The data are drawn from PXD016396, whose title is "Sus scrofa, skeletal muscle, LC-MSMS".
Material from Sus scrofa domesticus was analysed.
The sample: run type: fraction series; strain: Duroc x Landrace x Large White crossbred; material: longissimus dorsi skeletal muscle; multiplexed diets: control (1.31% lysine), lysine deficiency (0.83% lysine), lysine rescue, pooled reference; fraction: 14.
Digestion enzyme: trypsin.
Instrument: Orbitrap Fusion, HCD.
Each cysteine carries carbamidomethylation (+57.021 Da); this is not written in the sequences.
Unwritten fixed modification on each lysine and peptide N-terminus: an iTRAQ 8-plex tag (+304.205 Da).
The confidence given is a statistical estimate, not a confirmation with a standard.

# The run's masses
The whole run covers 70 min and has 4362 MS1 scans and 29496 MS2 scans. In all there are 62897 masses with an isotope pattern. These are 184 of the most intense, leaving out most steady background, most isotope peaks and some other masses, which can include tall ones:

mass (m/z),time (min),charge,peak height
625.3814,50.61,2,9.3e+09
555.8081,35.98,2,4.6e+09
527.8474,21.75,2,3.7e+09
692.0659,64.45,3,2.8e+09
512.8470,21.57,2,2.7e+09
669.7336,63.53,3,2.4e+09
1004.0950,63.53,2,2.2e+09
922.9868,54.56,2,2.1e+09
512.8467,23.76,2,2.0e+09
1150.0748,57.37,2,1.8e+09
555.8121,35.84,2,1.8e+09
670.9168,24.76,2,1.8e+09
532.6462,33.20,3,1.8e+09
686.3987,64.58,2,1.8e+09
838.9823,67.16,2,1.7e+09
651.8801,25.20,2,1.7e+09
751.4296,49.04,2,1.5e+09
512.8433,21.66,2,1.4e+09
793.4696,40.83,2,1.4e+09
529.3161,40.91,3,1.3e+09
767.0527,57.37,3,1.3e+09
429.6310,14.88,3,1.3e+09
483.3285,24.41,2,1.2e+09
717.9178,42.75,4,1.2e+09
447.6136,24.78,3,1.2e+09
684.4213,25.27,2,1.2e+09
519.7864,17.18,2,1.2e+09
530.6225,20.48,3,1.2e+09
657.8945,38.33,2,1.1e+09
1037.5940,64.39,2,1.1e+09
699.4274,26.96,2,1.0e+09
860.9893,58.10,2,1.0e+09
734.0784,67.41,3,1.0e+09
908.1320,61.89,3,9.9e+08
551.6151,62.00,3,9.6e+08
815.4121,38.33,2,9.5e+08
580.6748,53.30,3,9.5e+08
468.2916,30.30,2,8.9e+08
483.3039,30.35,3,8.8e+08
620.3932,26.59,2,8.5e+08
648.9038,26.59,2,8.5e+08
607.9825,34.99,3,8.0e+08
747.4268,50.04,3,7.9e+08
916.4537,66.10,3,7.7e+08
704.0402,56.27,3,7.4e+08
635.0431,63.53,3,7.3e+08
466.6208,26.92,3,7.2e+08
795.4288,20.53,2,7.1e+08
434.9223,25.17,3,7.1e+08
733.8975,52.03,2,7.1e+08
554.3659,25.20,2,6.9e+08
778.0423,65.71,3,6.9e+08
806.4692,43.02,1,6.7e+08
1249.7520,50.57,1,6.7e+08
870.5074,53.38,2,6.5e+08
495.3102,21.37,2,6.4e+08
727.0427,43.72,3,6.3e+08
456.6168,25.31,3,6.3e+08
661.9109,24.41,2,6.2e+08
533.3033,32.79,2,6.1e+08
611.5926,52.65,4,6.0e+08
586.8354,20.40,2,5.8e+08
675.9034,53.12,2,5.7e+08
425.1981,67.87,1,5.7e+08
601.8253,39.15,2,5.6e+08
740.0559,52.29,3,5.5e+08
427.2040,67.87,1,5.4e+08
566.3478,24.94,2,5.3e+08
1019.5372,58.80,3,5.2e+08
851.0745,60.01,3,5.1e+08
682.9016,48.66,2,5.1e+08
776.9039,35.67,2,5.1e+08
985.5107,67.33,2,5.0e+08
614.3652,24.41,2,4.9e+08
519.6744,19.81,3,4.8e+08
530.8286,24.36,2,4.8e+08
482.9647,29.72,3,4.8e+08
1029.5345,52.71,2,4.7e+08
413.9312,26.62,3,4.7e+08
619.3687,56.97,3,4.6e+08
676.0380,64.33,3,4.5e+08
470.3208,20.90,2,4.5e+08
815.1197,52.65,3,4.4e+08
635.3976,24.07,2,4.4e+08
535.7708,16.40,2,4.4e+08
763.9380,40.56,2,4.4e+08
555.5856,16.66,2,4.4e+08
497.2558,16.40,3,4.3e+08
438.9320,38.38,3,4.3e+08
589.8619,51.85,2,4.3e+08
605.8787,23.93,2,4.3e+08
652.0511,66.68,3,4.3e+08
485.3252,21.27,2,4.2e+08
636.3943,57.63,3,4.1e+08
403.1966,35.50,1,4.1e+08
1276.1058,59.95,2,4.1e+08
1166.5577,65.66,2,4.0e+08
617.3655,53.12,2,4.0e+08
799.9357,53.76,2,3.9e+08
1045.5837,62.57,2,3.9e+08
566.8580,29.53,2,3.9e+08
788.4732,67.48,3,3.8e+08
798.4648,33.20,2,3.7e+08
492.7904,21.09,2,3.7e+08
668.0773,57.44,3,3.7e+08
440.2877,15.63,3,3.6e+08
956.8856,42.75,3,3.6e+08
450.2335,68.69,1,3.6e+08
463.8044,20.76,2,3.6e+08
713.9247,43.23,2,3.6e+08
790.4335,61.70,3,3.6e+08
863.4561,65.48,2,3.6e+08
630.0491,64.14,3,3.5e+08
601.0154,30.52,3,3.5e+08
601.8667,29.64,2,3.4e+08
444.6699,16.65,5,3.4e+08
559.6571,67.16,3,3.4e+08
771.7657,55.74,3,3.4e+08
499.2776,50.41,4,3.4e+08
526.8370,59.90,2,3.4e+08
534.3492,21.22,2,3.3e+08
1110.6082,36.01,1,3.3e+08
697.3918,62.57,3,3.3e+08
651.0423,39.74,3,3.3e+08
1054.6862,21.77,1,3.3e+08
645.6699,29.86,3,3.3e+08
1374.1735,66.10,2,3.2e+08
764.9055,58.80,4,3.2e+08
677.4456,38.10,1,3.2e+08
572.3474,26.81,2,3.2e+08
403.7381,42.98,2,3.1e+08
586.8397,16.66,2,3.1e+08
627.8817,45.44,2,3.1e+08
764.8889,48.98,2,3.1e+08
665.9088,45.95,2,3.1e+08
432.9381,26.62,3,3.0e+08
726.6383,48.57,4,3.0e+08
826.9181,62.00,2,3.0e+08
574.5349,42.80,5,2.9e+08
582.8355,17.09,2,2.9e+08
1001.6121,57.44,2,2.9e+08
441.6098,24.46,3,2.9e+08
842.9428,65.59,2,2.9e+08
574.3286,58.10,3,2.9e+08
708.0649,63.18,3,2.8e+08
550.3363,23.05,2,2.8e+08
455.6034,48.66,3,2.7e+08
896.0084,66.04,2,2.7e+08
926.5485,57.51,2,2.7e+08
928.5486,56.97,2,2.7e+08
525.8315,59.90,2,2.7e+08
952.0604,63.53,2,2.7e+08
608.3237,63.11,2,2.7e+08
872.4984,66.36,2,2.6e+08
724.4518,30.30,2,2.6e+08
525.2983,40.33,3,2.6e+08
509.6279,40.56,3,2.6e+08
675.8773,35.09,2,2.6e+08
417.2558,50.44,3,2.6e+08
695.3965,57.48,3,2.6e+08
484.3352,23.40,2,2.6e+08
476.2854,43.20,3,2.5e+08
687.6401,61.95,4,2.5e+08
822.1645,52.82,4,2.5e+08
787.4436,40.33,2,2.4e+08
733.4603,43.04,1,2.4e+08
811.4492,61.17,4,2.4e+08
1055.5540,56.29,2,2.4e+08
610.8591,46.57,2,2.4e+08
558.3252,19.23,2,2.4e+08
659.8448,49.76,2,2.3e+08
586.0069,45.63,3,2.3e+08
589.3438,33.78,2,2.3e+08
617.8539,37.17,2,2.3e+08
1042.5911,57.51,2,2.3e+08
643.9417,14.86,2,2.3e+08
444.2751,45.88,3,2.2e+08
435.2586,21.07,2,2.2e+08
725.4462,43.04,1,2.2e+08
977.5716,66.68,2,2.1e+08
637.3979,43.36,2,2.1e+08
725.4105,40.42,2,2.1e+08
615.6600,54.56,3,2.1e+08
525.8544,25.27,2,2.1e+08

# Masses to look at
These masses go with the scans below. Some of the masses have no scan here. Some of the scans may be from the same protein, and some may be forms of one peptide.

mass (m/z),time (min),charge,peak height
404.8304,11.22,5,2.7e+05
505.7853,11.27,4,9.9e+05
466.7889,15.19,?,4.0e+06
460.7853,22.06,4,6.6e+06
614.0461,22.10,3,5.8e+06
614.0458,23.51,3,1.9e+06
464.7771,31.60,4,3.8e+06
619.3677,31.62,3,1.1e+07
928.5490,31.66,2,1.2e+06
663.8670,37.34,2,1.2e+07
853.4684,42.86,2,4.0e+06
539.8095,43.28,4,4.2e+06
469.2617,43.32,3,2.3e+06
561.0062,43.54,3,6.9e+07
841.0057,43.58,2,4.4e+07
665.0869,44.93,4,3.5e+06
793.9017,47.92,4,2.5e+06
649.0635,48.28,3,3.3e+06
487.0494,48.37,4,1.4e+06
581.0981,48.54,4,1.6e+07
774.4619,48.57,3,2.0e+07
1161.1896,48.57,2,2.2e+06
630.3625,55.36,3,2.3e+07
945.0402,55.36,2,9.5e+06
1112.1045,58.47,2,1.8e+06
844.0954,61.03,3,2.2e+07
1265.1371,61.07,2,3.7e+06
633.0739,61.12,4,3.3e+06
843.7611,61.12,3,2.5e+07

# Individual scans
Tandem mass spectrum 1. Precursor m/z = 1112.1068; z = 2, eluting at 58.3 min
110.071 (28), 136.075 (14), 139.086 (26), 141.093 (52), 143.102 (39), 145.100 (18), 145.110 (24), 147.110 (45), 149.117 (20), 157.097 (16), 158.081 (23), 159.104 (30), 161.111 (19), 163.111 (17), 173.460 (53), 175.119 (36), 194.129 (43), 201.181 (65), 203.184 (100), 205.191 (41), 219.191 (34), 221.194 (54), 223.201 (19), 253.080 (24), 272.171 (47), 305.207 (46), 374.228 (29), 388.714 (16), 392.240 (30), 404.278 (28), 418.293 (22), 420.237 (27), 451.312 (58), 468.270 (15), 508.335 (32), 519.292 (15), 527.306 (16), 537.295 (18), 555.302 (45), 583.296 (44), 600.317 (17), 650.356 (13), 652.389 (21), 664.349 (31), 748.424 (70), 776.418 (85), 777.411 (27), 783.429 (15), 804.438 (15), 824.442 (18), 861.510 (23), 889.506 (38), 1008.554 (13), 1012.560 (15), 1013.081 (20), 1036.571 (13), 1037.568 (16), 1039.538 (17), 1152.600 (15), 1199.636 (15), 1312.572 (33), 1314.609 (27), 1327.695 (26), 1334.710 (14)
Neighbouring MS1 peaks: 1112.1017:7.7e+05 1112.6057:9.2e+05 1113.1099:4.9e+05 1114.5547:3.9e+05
Assignment: YDLQSQILYTADGK
Certainty: 75%
Fragment assignments:
451.312 → y1+
305.207 → intact tag
555.302 → a2+
583.296 → b2+
508.335 → y2+
824.442 → b4+
1039.538 → b6+
468.270 → b1+
1152.600 → b7+
136.075 → Imm-Y

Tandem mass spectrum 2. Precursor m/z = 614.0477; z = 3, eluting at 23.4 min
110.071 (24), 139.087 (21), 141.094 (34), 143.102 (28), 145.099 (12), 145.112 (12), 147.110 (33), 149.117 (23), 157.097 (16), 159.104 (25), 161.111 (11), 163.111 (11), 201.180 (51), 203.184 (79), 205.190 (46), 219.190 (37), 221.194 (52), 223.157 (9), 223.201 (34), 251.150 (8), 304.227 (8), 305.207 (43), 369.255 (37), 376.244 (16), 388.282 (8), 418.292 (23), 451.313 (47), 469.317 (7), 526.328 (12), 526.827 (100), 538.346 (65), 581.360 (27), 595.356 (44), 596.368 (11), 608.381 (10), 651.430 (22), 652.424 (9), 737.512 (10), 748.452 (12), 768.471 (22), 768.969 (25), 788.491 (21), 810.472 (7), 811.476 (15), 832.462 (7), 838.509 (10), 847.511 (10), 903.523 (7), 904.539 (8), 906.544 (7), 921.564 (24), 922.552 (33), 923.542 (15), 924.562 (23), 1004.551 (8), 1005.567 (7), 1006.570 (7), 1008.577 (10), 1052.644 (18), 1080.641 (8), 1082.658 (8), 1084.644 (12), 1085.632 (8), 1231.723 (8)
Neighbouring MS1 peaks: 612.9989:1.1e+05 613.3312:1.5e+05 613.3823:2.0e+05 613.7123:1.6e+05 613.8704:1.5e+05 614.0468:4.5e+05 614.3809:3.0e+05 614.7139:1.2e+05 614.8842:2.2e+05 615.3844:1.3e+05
Assignment: KVTDHISK
Certainty: 99%
Fragment assignments:
526.827 → b4++
538.346 → y2+
451.313 → y1+
595.356 → b5++
369.255 → b1++
110.071 → Imm-H
651.430 → y3+
788.491 → y4+
1052.644 → b4+
737.512 → b1+
608.381 → precursor-NH3+++
1004.551 → y6+
1085.632 → y7-H2O+
469.317 → b3++
903.523 → y5+

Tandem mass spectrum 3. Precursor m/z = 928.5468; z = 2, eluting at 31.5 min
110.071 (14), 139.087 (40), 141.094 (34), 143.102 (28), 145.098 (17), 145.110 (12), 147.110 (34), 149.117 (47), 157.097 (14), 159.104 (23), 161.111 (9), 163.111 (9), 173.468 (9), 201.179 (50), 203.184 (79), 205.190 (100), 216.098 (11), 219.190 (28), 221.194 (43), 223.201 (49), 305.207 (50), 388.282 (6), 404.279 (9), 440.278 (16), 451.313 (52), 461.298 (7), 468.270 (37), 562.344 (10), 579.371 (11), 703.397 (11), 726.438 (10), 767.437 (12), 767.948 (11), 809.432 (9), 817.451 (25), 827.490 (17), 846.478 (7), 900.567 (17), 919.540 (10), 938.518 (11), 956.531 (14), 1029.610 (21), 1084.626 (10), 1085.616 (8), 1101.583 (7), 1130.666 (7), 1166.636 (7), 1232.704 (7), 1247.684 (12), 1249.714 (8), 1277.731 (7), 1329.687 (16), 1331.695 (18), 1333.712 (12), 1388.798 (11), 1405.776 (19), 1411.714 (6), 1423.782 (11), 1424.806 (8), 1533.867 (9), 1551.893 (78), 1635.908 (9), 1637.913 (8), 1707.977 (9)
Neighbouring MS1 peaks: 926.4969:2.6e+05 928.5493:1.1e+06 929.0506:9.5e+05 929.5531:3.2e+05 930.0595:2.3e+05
Assignment: YKETFQK
Certainty: 99%
Fragment assignments:
451.313 → y1+
468.270 → b1+
1029.610 → b3+
1405.776 → b6+
827.490 → y4+
900.567 → b2+
440.278 → a1+
956.531 → y5+
703.397 → b6++
579.371 → y2+
938.518 → y5-H2O+
1388.798 → y6+
919.540 → precursor-H2O++
562.344 → y2-NH3+
726.438 → y3+
1130.666 → b4+
1277.731 → b5+

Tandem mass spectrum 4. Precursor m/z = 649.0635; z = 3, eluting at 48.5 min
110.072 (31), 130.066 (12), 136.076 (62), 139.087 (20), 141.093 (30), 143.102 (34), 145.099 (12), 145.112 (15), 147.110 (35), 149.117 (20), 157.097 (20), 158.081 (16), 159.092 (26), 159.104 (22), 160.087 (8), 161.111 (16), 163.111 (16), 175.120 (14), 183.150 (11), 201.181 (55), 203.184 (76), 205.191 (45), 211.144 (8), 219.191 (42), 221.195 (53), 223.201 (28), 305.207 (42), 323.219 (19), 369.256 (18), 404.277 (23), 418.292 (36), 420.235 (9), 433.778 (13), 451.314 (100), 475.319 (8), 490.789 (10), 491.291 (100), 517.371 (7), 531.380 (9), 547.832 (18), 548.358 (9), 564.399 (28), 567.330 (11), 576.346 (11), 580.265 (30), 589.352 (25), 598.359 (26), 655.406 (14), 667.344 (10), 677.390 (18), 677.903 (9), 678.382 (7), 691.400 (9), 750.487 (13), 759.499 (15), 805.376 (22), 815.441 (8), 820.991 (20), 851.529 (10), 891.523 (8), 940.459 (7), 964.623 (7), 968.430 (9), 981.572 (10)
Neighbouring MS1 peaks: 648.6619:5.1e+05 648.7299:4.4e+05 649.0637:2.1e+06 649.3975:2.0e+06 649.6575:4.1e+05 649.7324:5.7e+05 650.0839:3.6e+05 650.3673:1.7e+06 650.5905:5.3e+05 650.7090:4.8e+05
Assignment: KEDLTWLK
Certainty: 99%
Fragment assignments:
451.314 → y1+
491.291 → b3++
564.399 → y2+
598.359 → b5++
159.092 → Imm-W
589.352 → b5-H2O++
369.256 → b1++
547.832 → b4++
433.778 → b2++
750.487 → y3+
981.572 → b3+
851.529 → y4+
691.400 → b6++
964.623 → y5+

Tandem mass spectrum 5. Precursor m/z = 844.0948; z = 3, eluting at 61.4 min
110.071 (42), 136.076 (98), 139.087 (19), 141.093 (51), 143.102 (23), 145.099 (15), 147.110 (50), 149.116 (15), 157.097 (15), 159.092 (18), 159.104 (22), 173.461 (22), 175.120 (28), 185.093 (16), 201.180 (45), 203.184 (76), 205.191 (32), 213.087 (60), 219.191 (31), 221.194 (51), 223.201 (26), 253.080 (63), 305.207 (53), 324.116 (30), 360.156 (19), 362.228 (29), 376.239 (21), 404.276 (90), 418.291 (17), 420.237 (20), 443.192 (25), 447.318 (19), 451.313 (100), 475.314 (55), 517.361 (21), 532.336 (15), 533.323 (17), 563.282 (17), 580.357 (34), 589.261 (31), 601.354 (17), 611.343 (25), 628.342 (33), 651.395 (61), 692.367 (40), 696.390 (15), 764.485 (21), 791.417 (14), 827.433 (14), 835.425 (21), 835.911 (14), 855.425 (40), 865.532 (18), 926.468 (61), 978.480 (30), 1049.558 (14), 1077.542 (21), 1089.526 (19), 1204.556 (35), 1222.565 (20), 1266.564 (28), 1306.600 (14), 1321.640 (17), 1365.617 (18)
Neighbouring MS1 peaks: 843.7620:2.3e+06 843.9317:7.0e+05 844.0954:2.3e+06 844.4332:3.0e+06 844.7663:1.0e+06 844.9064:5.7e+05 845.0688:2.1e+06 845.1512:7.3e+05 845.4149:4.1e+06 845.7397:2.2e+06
Assignment: GIGCYAYDTPDFTLAEK as its M+1 isotope
Certainty: 99%
Fragment assignments:
451.313 → y1+
136.076 → Imm-Y
926.468 → b6+
651.395 → y3+
475.314 → b2+
855.425 → b5+
692.367 → b4+
1204.556 → b8+
580.357 → y2+
362.228 → b1+
764.485 → y4+
360.156 → internal PDF
1089.526 → b7+
447.318 → a2+
865.532 → y5+
532.336 → b3+
827.433 → a5+

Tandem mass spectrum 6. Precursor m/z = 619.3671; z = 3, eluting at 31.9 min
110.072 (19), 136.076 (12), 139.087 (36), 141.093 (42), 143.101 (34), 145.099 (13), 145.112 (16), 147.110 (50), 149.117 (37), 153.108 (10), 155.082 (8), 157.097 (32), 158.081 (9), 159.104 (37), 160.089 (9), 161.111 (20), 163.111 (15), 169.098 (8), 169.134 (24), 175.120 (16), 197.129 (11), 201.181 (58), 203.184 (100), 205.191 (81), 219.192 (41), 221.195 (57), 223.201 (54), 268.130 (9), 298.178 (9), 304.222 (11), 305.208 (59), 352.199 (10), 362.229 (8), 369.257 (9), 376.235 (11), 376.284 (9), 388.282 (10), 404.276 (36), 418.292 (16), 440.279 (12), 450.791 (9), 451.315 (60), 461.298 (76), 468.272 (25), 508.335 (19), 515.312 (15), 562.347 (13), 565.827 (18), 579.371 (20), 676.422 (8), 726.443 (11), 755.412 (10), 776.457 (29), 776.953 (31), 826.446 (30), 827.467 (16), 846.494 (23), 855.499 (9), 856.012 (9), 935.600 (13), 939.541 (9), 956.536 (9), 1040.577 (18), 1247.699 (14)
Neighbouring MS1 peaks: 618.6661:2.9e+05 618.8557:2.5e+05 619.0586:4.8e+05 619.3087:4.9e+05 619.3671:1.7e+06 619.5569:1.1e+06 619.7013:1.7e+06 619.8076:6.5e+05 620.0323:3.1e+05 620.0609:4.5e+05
The same neutral mass as scan 3, at another charge and at about the same time. The peaks in common include scan 3's b1+, y1+, y2+, y3+ and y5+.
Assignment: YKETFQK
Certainty: 90%
Fragment assignments:
451.315 → y1+
468.272 → b1+
579.371 → y2+
565.827 → b4++
515.312 → b3++
562.347 → y2-NH3+
136.076 → Imm-Y
440.279 → a1+
726.443 → y3+
450.791 → b2++
956.536 → y5+

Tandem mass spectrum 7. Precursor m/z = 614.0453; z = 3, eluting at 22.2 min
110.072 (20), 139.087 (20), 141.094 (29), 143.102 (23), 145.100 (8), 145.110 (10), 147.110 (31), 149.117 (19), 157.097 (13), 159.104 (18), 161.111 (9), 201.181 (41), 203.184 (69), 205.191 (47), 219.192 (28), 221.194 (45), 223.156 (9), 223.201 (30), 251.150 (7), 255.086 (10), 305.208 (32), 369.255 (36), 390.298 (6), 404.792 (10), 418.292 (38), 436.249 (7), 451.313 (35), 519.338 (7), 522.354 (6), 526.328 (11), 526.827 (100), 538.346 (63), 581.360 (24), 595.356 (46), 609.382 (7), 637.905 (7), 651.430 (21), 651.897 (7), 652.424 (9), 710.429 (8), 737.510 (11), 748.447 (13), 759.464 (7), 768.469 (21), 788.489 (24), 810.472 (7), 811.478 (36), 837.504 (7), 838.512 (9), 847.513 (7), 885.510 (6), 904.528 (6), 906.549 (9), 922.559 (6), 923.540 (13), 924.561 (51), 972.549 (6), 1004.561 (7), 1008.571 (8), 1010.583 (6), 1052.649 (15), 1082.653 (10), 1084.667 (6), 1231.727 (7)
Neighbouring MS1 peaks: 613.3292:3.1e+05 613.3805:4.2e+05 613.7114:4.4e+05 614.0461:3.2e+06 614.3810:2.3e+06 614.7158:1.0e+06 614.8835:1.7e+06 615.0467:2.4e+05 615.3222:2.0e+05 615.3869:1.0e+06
Same precursor as scan 2. Shared peaks include scan 2's b4+, b4++, b5++, y1+, y2+, y3+, y4+ and y6+.
Assignment: KVTDHISK
Certainty: 99%
Fragment assignments:
526.827 → b4++
538.346 → y2+
595.356 → b5++
369.255 → b1++
451.313 → y1+
305.208 → intact tag
788.489 → y4+
651.430 → y3+
110.072 → Imm-H
1052.649 → b4+
737.510 → b1+
1004.561 → y6+
651.897 → b6++
885.510 → y5-H2O+

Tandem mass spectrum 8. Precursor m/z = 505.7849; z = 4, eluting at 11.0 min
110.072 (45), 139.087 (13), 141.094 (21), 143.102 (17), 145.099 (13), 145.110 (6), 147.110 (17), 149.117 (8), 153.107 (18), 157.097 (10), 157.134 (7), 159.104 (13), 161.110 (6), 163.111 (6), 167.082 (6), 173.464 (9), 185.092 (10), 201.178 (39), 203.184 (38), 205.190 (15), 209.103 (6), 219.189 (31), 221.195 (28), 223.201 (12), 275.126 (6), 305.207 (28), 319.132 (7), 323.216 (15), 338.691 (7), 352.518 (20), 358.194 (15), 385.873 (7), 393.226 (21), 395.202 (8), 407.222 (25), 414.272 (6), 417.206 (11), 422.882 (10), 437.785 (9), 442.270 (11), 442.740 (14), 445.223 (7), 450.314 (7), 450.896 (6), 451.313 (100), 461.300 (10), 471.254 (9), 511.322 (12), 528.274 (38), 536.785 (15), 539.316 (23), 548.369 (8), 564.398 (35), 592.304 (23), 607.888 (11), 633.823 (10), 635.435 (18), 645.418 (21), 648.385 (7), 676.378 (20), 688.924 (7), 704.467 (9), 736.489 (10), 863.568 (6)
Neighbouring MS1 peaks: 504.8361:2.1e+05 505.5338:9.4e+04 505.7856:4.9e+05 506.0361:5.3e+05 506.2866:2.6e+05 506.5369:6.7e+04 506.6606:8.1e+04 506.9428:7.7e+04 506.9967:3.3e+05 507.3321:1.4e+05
Assignment: PHHHAGNQTTALK
Certainty: 99%
Fragment assignments:
451.313 → y1+
110.072 → Imm-H
528.274 → b7++
564.398 → y2+
407.222 → b4++
592.304 → b8++
539.316 → b2+
352.518 → b7+++
676.378 → b3+
635.435 → y3+
442.740 → b5++
511.322 → a2+
736.489 → y4+
633.823 → b9-H2O++
471.254 → b6++
395.202 → b8+++
648.385 → a3+
338.691 → b3++
209.103 → internal HA

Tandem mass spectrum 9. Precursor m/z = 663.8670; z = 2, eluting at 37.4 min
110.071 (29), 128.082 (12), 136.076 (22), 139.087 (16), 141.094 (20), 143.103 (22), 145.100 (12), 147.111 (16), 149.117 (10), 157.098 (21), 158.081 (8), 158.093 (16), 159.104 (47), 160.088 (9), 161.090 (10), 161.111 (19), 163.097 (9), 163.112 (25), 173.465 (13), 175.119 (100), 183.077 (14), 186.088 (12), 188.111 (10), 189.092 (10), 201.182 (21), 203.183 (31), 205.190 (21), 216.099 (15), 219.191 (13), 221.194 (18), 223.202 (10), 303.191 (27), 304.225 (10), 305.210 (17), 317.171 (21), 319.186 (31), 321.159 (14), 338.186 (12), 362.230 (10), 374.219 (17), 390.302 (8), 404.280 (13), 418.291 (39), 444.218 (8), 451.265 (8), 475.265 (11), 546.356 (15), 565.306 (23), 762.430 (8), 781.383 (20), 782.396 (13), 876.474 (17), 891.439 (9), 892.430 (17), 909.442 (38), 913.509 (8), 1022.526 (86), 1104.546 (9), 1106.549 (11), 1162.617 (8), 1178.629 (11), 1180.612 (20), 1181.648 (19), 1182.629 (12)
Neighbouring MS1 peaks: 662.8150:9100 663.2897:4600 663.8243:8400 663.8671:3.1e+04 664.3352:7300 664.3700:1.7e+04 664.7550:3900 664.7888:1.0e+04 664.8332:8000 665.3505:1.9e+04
Assignment: LQSENLYR
Certainty: 99%
Fragment assignments:
175.119 → y1+
909.442 → y7+
565.306 → y4+
136.076 → Imm-Y
781.383 → y6+
876.474 → b5+
158.093 → y1-NH3+
546.356 → b2+
321.159 → y2-NH3+
338.186 → y2+
891.439 → y7-H2O+
451.265 → y3+
390.302 → a1+
762.430 → b4+

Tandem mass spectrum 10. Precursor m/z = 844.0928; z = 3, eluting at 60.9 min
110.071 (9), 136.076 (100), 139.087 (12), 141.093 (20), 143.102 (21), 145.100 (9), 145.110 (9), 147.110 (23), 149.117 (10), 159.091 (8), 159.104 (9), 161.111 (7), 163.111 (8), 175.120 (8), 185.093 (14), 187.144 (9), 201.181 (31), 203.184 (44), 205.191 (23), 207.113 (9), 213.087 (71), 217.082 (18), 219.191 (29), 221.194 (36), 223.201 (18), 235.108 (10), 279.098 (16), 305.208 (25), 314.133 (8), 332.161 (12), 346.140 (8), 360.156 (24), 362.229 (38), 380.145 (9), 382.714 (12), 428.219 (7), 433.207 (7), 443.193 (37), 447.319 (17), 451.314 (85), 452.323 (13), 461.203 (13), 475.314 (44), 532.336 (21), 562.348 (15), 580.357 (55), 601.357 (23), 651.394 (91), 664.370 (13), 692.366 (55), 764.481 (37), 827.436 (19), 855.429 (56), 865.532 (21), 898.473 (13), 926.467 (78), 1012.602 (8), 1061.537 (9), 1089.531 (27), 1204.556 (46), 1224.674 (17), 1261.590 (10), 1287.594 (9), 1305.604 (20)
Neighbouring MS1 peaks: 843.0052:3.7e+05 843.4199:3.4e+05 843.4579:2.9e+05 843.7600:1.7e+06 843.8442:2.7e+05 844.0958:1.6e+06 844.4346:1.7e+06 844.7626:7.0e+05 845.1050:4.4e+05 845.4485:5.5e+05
Assignment: GIGCYAYDTPDFTLAEK as its M+1 isotope
Certainty: 99%
Fragment assignments:
136.076 → Imm-Y
651.394 → y3+
451.314 → y1+
926.467 → b6+
213.087 → internal PD
855.429 → b5+
580.357 → y2+
692.366 → b4+
1204.556 → b8+
475.314 → b2+
362.229 → b1+
764.481 → y4+
1089.531 → b7+
360.156 → internal PDF
865.532 → y5+
532.336 → b3+
1305.604 → b9+
827.436 → a5+
217.082 → internal DT
447.319 → a2+
1224.674 → y8+
279.098 → internal YD
562.348 → y2-H2O+
185.093 → internal PD-CO
898.473 → a6+
664.370 → a4+
461.203 → internal TPDF
235.108 → internal YA
207.113 → internal YA-CO
1287.594 → b9-H2O+
1061.537 → a7+
380.145 → internal YDT
314.133 → internal DTP
1012.602 → y6+

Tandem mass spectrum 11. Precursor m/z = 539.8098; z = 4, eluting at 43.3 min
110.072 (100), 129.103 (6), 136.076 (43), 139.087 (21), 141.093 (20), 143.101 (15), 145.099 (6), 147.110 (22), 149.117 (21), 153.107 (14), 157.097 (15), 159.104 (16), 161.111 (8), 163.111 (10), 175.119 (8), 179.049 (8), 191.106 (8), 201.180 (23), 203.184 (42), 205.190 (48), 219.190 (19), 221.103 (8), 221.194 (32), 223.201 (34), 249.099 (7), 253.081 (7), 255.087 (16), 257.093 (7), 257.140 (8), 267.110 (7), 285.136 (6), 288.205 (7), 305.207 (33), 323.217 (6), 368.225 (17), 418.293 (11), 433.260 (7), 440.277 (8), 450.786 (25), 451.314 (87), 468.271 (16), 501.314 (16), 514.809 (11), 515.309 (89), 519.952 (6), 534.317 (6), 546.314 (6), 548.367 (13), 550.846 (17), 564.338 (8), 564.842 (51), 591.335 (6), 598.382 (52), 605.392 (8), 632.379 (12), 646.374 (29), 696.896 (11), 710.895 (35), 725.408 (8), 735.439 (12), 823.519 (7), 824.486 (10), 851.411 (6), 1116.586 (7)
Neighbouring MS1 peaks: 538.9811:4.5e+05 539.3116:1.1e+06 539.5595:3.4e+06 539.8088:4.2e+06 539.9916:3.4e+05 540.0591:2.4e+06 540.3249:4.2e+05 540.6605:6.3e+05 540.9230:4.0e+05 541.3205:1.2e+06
Assignment: YKEVYEHFK as its M+1 isotope
Certainty: 99%
Fragment assignments:
110.072 → Imm-H
515.309 → b3++
451.314 → y1+
598.382 → y2+
564.842 → b4++
136.076 → Imm-Y
710.895 → b6++
646.374 → b5++
450.786 → b2++
368.225 → y3++
468.271 → b1+
735.439 → y3+
440.277 → a1+
519.952 → b7+++

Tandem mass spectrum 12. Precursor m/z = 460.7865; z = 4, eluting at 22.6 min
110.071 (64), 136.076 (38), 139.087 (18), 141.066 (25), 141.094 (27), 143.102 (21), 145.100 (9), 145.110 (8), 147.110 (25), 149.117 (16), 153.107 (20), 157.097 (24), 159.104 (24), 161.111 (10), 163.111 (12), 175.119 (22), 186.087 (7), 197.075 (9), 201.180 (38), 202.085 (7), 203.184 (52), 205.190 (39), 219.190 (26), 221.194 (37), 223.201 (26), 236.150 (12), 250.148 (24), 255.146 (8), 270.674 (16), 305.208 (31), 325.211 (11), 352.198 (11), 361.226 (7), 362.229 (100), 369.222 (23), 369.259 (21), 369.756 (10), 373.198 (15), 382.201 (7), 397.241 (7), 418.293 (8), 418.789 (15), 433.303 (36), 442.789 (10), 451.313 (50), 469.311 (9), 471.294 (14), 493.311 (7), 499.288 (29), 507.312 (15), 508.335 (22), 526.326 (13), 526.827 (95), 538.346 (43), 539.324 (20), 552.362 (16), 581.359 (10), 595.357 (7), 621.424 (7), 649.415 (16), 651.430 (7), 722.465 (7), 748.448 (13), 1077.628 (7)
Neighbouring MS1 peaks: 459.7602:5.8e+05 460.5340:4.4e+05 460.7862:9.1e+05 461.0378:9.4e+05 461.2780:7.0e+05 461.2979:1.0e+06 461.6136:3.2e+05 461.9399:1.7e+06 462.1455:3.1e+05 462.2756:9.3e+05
The same neutral mass as scan 7, at another charge and at about the same time. Shared peaks include that scan's b1++, b4++, b5++, y1+, y2+ and y3+.
Assignment: KVTDHISK
Certainty: 99%
Fragment assignments:
526.827 → b4++
110.071 → Imm-H
451.313 → y1+
538.346 → y2+
433.303 → y1-H2O+
305.208 → intact tag
369.259 → b1++
418.789 → b2++
469.311 → b3++
651.430 → y3+
595.357 → b5++
397.241 → b5+++

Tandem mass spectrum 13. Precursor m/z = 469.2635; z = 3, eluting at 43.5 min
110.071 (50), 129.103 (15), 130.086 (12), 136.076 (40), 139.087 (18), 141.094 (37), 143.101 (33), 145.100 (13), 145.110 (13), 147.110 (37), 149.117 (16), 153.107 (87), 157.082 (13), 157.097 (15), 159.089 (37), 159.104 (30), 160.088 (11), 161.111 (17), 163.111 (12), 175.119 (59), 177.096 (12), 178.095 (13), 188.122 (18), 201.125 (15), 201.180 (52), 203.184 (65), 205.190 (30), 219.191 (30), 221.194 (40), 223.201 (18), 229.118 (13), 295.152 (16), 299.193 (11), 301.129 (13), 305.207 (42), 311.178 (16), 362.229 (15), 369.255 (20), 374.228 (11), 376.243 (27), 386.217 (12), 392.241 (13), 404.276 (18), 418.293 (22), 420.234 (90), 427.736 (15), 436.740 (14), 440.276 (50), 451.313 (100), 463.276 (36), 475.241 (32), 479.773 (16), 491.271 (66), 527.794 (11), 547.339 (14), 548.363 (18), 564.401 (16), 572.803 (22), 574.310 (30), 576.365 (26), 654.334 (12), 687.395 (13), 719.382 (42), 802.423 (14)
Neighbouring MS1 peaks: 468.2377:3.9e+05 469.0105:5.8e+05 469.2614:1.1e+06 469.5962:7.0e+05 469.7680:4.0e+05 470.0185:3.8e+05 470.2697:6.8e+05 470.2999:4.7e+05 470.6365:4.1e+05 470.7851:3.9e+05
Assignment: DALDIVYHR
Certainty: 90%
Fragment assignments:
420.234 → b1+
491.271 → b2+
175.119 → y1+
110.071 → Imm-H
719.382 → b4+
136.076 → Imm-Y
463.276 → a2+
475.241 → y3+
574.310 → y4+
576.365 → a3+
295.152 → y2-NH3+
802.423 → y6+
392.241 → a1+
687.395 → y5+

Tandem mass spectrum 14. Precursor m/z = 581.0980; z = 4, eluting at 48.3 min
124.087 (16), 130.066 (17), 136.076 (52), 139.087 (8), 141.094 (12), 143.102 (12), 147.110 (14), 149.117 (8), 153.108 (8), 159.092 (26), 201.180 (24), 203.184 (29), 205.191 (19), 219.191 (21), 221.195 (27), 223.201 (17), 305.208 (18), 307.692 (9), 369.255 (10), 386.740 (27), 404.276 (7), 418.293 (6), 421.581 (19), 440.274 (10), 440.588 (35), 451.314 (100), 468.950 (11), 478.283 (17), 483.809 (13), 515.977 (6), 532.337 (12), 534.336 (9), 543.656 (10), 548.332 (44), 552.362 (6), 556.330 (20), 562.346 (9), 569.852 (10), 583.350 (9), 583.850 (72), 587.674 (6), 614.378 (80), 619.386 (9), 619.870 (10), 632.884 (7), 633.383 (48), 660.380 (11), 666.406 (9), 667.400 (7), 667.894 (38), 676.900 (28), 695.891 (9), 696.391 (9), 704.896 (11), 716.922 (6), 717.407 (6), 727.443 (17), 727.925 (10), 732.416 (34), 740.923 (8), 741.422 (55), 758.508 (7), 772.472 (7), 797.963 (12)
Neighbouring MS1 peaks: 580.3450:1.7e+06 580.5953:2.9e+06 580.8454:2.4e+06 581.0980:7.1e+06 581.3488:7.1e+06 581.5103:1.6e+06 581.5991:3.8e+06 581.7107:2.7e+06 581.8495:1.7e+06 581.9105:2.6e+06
Assignment: KTQEAVSELIYK
Certainty: 99%
Fragment assignments:
451.314 → y1+
614.378 → y2+
583.850 → b5++
741.422 → b8++
136.076 → Imm-Y
633.383 → b6++
548.332 → b4++
667.894 → b7-H2O++
732.416 → b8-H2O++
676.900 → b7++
483.809 → b3++
797.963 → b9++
369.255 → b1++
307.692 → y2++

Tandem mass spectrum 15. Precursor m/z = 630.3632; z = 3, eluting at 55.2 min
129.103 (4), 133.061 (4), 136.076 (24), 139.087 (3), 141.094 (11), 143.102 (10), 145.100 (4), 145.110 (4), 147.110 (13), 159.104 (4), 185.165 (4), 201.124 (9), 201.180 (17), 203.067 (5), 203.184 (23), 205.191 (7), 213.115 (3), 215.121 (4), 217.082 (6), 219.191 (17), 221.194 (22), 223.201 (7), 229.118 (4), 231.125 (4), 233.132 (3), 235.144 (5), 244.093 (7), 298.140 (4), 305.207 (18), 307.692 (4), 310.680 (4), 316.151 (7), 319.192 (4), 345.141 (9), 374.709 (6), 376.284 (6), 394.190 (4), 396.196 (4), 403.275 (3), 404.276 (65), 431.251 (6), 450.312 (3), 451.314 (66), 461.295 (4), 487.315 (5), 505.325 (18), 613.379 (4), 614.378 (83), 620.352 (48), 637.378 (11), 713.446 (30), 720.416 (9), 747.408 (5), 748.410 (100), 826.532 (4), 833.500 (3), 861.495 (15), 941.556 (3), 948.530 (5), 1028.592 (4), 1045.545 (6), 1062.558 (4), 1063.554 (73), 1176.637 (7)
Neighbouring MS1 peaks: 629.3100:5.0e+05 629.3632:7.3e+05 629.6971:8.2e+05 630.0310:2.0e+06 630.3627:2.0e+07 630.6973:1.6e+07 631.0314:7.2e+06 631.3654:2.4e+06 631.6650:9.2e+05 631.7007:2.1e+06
Assignment: VTDQISDIVYK
Certainty: 99%
Fragment assignments:
748.410 → b4+
614.378 → y2+
1063.554 → b7+
451.314 → y1+
404.276 → b1+
620.352 → b3+
713.446 → y3+
136.076 → Imm-Y
505.325 → b2+
861.495 → b5+
201.124 → internal IS
345.141 → internal TDQ
720.416 → a4+
316.151 → internal ISD
244.093 → internal DQ
1176.637 → b8+
217.082 → internal TD
376.284 → a1+
1045.545 → b7-H2O+
203.067 → internal SD
487.315 → b2-H2O+
948.530 → b6+
1028.592 → y6+
826.532 → y4+
298.140 → internal ISD-H2O
229.118 → internal DI
307.692 → y2++
941.556 → y5+
833.500 → a5+

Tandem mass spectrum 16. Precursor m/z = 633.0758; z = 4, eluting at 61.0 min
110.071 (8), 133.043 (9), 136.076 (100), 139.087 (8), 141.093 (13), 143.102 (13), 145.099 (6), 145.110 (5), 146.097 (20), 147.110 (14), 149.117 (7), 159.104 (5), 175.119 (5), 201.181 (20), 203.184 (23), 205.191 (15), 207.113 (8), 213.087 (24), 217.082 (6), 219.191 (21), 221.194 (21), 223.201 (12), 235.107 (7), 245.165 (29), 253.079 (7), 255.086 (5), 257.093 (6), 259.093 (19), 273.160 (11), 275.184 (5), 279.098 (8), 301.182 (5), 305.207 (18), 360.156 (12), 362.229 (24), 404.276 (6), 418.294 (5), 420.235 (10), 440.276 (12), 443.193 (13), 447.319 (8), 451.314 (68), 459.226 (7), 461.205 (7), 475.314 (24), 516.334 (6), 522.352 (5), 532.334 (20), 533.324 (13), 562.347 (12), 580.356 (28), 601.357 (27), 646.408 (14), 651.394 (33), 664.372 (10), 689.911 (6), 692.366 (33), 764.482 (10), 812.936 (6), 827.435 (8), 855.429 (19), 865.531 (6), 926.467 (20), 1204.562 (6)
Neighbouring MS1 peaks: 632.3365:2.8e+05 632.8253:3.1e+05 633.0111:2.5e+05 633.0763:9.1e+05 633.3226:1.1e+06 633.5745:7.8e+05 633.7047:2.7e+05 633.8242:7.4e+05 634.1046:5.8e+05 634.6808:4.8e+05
Assignment: GIGCYAYDTPDFTLAEK
Certainty: 99%
Fragment assignments:
136.076 → Imm-Y
451.314 → y1+
692.366 → b4+
651.394 → y3+
580.356 → y2+
362.229 → b1+
475.314 → b2+
213.087 → internal PD
532.334 → b3+
926.467 → b6+
855.429 → b5+
360.156 → internal PDF
562.347 → y2-H2O+
664.372 → a4+
764.482 → y4+
133.043 → Imm-C(cam)
207.113 → internal YA-CO
279.098 → internal YD
827.435 → a5+
447.319 → a2+
235.107 → internal YA
865.531 → y5+
217.082 → internal DT
1204.562 → b8+

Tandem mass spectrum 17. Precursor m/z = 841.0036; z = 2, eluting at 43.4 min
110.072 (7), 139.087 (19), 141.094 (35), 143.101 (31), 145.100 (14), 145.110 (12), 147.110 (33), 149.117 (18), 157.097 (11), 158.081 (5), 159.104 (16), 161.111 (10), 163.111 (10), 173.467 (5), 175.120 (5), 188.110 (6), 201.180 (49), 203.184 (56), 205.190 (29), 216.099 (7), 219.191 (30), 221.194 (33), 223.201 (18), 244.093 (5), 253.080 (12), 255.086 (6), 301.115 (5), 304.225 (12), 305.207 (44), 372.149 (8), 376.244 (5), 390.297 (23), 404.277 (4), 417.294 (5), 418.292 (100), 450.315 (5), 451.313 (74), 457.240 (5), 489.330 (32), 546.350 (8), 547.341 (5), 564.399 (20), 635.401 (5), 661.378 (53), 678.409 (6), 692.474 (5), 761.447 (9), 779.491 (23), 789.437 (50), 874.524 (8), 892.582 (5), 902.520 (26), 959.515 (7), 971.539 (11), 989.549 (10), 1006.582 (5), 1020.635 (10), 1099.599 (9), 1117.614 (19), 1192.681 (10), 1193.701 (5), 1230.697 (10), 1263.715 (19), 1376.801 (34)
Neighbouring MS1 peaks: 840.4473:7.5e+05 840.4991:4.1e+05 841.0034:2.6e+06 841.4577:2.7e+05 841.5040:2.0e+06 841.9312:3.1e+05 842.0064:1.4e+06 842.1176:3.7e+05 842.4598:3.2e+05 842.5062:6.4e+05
Assignment: IAGDQISQIK
Certainty: 99%
Fragment assignments:
418.292 → b1+
451.313 → y1+
661.378 → b4+
789.437 → b5+
489.330 → b2+
902.520 → b6+
779.491 → y4+
390.297 → a1+
564.399 → y2+
1263.715 → y9+
1117.614 → b8+
971.539 → b7-H2O+
1020.635 → y6+
1230.697 → b9+
989.549 → b7+
1192.681 → y8+
761.447 → a5+
1099.599 → b8-H2O+
546.350 → b3+
874.524 → a6+
372.149 → internal AGDQ
216.099 → internal SQ
244.093 → internal DQ
892.582 → y5+
457.240 → internal QISQ
301.115 → internal GDQ

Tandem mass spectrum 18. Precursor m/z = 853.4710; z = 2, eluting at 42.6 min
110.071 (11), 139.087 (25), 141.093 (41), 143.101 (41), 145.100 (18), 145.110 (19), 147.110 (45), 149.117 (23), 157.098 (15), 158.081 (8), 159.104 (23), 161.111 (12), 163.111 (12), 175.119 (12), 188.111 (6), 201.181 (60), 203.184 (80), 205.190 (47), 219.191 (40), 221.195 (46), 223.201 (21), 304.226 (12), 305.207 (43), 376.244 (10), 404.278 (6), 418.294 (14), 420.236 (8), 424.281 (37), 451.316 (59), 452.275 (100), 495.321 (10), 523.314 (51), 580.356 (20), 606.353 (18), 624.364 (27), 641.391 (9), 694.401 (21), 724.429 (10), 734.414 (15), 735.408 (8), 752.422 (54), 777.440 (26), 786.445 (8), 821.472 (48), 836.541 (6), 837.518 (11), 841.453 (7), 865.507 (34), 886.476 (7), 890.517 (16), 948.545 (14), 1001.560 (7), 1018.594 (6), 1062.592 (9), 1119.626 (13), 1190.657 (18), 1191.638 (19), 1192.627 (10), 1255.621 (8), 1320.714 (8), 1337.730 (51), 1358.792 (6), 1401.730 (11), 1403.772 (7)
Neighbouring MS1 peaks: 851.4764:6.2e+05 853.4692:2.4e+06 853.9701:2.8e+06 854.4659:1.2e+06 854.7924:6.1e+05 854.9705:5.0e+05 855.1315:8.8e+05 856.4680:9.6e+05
Assignment: FATQLM(ox)NEK
Certainty: 99%
Fragment assignments:
452.275 → b1+
451.316 → y1+
752.422 → b4+
523.314 → b2+
821.472 → precursor-CH4SO++
424.281 → a1+
865.507 → b5+
624.364 → b3+
777.440 → y4-CH4SO+
694.401 → y3+
580.356 → y2+
1190.657 → y8-CH4SO+
606.353 → b3-H2O+
890.517 → y5-CH4SO+
734.414 → b4-H2O+
948.545 → b6-CH4SO+
1119.626 → y7-CH4SO+
724.429 → a4+
495.321 → a2+
1255.621 → b8+

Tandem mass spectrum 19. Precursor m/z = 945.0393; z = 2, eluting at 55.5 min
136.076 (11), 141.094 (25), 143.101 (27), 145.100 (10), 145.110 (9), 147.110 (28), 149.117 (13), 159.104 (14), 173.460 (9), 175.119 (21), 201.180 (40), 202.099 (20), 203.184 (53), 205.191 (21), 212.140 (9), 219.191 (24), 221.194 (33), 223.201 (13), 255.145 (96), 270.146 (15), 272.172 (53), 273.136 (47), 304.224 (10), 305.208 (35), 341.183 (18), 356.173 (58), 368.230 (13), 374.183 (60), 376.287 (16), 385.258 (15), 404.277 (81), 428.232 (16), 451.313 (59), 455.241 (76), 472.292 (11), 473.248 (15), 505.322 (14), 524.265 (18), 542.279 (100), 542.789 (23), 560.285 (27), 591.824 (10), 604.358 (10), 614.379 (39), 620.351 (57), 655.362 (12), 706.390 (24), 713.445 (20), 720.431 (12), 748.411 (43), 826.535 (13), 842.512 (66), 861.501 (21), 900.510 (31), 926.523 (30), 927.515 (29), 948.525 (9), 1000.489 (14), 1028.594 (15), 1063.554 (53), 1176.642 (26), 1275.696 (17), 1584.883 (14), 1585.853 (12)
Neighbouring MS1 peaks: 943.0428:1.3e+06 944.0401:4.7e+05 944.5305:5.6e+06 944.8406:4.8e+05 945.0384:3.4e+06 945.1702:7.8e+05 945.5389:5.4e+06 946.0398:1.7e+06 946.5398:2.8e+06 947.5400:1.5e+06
Same neutral mass as scan 15, in a different charge state and at about the same time. Recurring here: scan 15's b6+, b7+, b8+, y1+, y2+, y3+, y4+ and y6+.
Assignment: VTDQISDIVYK
Certainty: 99%
Fragment assignments:
404.277 → b1+
451.313 → y1+
620.351 → b3+
1063.554 → b7+
748.411 → b4+
614.379 → y2+
1176.642 → b8+
861.501 → b5+
713.445 → y3+
1275.696 → b9+
376.287 → a1+
1028.594 → y6+
505.322 → b2+
826.535 → y4+
136.076 → Imm-Y
948.525 → b6+

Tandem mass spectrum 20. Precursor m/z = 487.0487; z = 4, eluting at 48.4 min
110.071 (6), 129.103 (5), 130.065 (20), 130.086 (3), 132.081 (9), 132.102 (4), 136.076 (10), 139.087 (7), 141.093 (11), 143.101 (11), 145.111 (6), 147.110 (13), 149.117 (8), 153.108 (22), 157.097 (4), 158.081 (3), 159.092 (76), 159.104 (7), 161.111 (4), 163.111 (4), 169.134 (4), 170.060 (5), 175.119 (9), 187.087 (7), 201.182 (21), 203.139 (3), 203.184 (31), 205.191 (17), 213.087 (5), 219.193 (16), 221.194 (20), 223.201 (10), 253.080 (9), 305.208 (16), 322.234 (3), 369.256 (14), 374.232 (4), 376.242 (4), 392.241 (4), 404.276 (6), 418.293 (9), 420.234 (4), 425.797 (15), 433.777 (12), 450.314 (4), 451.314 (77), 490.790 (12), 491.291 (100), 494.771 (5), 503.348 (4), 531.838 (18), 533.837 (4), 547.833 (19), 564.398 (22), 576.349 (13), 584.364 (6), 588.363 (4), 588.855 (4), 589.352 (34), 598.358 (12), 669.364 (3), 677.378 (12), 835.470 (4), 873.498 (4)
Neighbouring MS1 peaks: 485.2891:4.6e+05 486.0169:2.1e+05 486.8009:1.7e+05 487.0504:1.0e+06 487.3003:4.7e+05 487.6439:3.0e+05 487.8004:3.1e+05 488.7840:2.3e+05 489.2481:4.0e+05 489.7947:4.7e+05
The same neutral mass as scan 4, at another charge and at about the same time. Shared peaks include scan 4's b1++, b2++, b3++, b4++, b5++, y1+ and y2+.
Assignment: KEDLTWLK
Certainty: 99%
Fragment assignments:
491.291 → b3++
451.314 → y1+
159.092 → Imm-W
589.352 → b5-H2O++
564.398 → y2+
547.833 → b4++
305.208 → intact tag
369.256 → b1++
598.358 → b5++
433.777 → b2++

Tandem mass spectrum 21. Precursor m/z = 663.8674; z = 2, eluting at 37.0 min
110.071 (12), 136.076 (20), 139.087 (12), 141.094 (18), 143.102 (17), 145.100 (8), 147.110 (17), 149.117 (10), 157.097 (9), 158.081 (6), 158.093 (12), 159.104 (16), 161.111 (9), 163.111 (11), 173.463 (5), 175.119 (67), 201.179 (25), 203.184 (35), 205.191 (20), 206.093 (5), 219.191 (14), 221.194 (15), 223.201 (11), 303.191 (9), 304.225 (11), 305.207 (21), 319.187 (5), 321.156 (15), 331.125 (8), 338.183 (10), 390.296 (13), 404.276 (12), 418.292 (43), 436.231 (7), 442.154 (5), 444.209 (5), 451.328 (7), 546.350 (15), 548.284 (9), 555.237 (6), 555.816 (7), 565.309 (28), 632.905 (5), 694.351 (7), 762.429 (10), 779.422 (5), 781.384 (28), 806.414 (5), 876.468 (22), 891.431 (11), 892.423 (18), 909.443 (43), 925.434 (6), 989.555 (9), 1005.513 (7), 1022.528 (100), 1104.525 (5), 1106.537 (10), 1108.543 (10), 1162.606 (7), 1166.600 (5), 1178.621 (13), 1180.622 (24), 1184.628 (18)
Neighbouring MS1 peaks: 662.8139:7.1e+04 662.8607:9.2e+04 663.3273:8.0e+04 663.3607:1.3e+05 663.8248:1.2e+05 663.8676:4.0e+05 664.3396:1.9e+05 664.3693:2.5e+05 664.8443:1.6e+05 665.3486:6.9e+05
Same precursor as scan 9 and at about the same time. Recurring here: that scan's b2+, b4+, b5+, y1+, y2+, y4+, y6+ and y7+.
Assignment: LQSENLYR
Certainty: 99%
Fragment assignments:
175.119 → y1+
418.292 → b1+
909.443 → y7+
781.384 → y6+
565.309 → y4+
876.468 → b5+
136.076 → Imm-Y
892.423 → y7-NH3+
546.350 → b2+
321.156 → y2-NH3+
158.093 → y1-NH3+
891.431 → y7-H2O+
338.183 → y2+
762.429 → b4+
989.555 → b6+
548.284 → y4-NH3+
331.125 → internal SEN
694.351 → y5+
444.209 → internal SENL

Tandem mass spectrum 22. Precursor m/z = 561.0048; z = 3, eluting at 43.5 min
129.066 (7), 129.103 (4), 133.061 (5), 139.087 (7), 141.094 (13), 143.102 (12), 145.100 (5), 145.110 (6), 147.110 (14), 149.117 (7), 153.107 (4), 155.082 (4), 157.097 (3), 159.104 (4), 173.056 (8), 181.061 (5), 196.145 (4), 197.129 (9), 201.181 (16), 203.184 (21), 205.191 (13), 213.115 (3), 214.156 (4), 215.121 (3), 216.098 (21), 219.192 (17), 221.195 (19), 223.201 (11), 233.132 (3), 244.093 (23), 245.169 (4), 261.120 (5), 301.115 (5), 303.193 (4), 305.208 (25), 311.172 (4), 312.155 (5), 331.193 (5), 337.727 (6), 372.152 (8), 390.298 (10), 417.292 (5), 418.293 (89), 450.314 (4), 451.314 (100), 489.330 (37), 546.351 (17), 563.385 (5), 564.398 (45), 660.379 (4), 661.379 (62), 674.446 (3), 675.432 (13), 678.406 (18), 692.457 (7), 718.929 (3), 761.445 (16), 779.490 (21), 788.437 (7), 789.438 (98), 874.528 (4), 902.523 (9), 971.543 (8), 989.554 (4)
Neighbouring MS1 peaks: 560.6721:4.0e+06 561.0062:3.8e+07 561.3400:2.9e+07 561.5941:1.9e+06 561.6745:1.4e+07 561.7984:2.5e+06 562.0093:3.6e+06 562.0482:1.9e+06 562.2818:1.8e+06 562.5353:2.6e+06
Same neutral mass as scan 17, in a different charge state and at about the same time. The peaks in common include scan 17's b3+, b4+, b5+, b6+, b7+, y1+, y2+ and y4+.
Assignment: IAGDQISQIK
Certainty: 99%
Fragment assignments:
451.314 → y1+
789.438 → b5+
418.293 → b1+
661.379 → b4+
564.398 → y2+
489.330 → b2+
244.093 → internal DQ
216.098 → internal SQ
779.490 → y4+
546.351 → b3+
761.445 → a5+
675.432 → y3-NH3+
390.298 → a1+
902.523 → b6+
173.056 → internal GD
372.152 → internal AGDQ
971.543 → b7-H2O+
692.457 → y3+
129.066 → internal AG
301.115 → internal GDQ
874.528 → a6+
989.554 → b7+
674.446 → y3-H2O+

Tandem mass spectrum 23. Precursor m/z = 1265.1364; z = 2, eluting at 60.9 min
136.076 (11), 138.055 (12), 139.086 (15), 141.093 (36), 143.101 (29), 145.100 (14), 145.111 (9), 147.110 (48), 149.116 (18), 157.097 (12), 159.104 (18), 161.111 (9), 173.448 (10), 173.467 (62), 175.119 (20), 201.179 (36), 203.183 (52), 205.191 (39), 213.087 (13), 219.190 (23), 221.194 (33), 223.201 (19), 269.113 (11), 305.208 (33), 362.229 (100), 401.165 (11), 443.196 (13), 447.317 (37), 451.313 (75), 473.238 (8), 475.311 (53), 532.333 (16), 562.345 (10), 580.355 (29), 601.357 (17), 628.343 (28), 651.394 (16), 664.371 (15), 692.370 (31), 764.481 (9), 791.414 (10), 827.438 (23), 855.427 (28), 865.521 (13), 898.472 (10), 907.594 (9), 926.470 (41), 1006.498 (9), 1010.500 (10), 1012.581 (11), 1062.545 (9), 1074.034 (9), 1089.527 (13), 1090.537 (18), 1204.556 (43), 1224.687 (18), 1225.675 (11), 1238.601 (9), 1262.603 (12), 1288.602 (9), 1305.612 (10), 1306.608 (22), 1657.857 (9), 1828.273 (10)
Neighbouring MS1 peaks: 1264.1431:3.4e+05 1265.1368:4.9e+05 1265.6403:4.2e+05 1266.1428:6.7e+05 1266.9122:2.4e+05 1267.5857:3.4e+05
Same neutral mass as scan 16, in a different charge state and at about the same time. Shared peaks include scan 16's b5+, b6+, b8+, y1+, y2+, y3+, y4+ and y5+.
Assignment: GIGCYAYDTPDFTLAEK
Certainty: 99%
Fragment assignments:
362.229 → b1+
451.313 → y1+
475.311 → b2+
1204.556 → b8+
926.470 → b6+
447.317 → a2+
305.208 → intact tag
692.370 → b4+
580.355 → y2+
855.427 → b5+
827.438 → a5+
1224.687 → y8+
532.333 → b3+
651.394 → y3+
664.371 → a4+
213.087 → internal PD
1089.527 → b7+
865.521 → y5+
136.076 → Imm-Y
1012.581 → y6+
1305.612 → b9+
562.345 → y2-H2O+
898.472 → a6+
1657.857 → y12-NH3+
764.481 → y4+

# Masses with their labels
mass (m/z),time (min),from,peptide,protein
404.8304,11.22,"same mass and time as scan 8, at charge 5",PHHHAGNQTTALK,SH3 domain-containing protein (A0A8D1MNM1)
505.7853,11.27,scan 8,PHHHAGNQTTALK,SH3 domain-containing protein (A0A8D1MNM1)
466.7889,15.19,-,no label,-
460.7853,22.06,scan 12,KVTDHISK,SH3 domain-containing protein (A0A8D1MNM1)
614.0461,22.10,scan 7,KVTDHISK,SH3 domain-containing protein (A0A8D1MNM1)
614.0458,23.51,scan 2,KVTDHISK,SH3 domain-containing protein (A0A8D1MNM1)
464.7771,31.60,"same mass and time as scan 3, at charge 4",YKETFQK,SH3 domain-containing protein (A0A8D1MNM1)
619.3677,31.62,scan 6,YKETFQK,SH3 domain-containing protein (A0A8D1MNM1)
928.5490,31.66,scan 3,YKETFQK,SH3 domain-containing protein (A0A8D1MNM1)
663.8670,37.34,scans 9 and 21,LQSENLYR,SH3 domain-containing protein (A0A8D1MNM1)
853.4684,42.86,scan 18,FATQLM(ox)NEK,SH3 domain-containing protein (A0A8D1MNM1)
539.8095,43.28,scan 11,YKEVYEHFK as its M+1 isotope,SH3 domain-containing protein (A0A8D1MNM1)
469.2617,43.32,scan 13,DALDIVYHR,SH3 domain-containing protein (A0A8D1MNM1)
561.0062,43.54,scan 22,IAGDQISQIK,SH3 domain-containing protein (A0A8D1MNM1)
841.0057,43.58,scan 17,IAGDQISQIK,SH3 domain-containing protein (A0A8D1MNM1)
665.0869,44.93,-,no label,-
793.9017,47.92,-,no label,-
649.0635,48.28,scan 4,KEDLTWLK,SH3 domain-containing protein (A0A8D1MNM1)
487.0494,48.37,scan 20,KEDLTWLK,SH3 domain-containing protein (A0A8D1MNM1)
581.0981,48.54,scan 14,KTQEAVSELIYK,SH3 domain-containing protein (A0A8D1MNM1)
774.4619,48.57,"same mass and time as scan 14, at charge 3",KTQEAVSELIYK,SH3 domain-containing protein (A0A8D1MNM1)
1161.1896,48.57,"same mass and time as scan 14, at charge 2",KTQEAVSELIYK,SH3 domain-containing protein (A0A8D1MNM1)
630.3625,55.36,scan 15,VTDQISDIVYK,SH3 domain-containing protein (A0A8D1MNM1)
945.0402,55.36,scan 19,VTDQISDIVYK,SH3 domain-containing protein (A0A8D1MNM1)
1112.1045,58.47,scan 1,YDLQSQILYTADGK (uncertain),"SH3 domain-containing protein (A0A8D1MNM1), if the peptide is right"
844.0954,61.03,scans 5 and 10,GIGCYAYDTPDFTLAEK as its M+1 isotope,SH3 domain-containing protein (A0A8D1MNM1)
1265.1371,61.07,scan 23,GIGCYAYDTPDFTLAEK,SH3 domain-containing protein (A0A8D1MNM1)
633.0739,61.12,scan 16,GIGCYAYDTPDFTLAEK,SH3 domain-containing protein (A0A8D1MNM1)
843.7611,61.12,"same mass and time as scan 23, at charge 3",GIGCYAYDTPDFTLAEK,SH3 domain-containing protein (A0A8D1MNM1)

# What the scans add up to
- Scans 2, 3, 4, 5, 6, 7, 8, 9, 10, 11, 12, 13, 14, 15, 16, 17, 18, 19, 20, 21, 22 and 23: 12 peptides of SH3 domain-containing protein (A0A8D1MNM1). These scans cover residues 4831-4841, 4940-4947, 4982-4990, 5043-5054, 5202-5214, 5263-5269, 5279-5295, 5334-5358, 5393-5401 and 5428-5437 of its 6666 residues. Scan 1 may belong here too.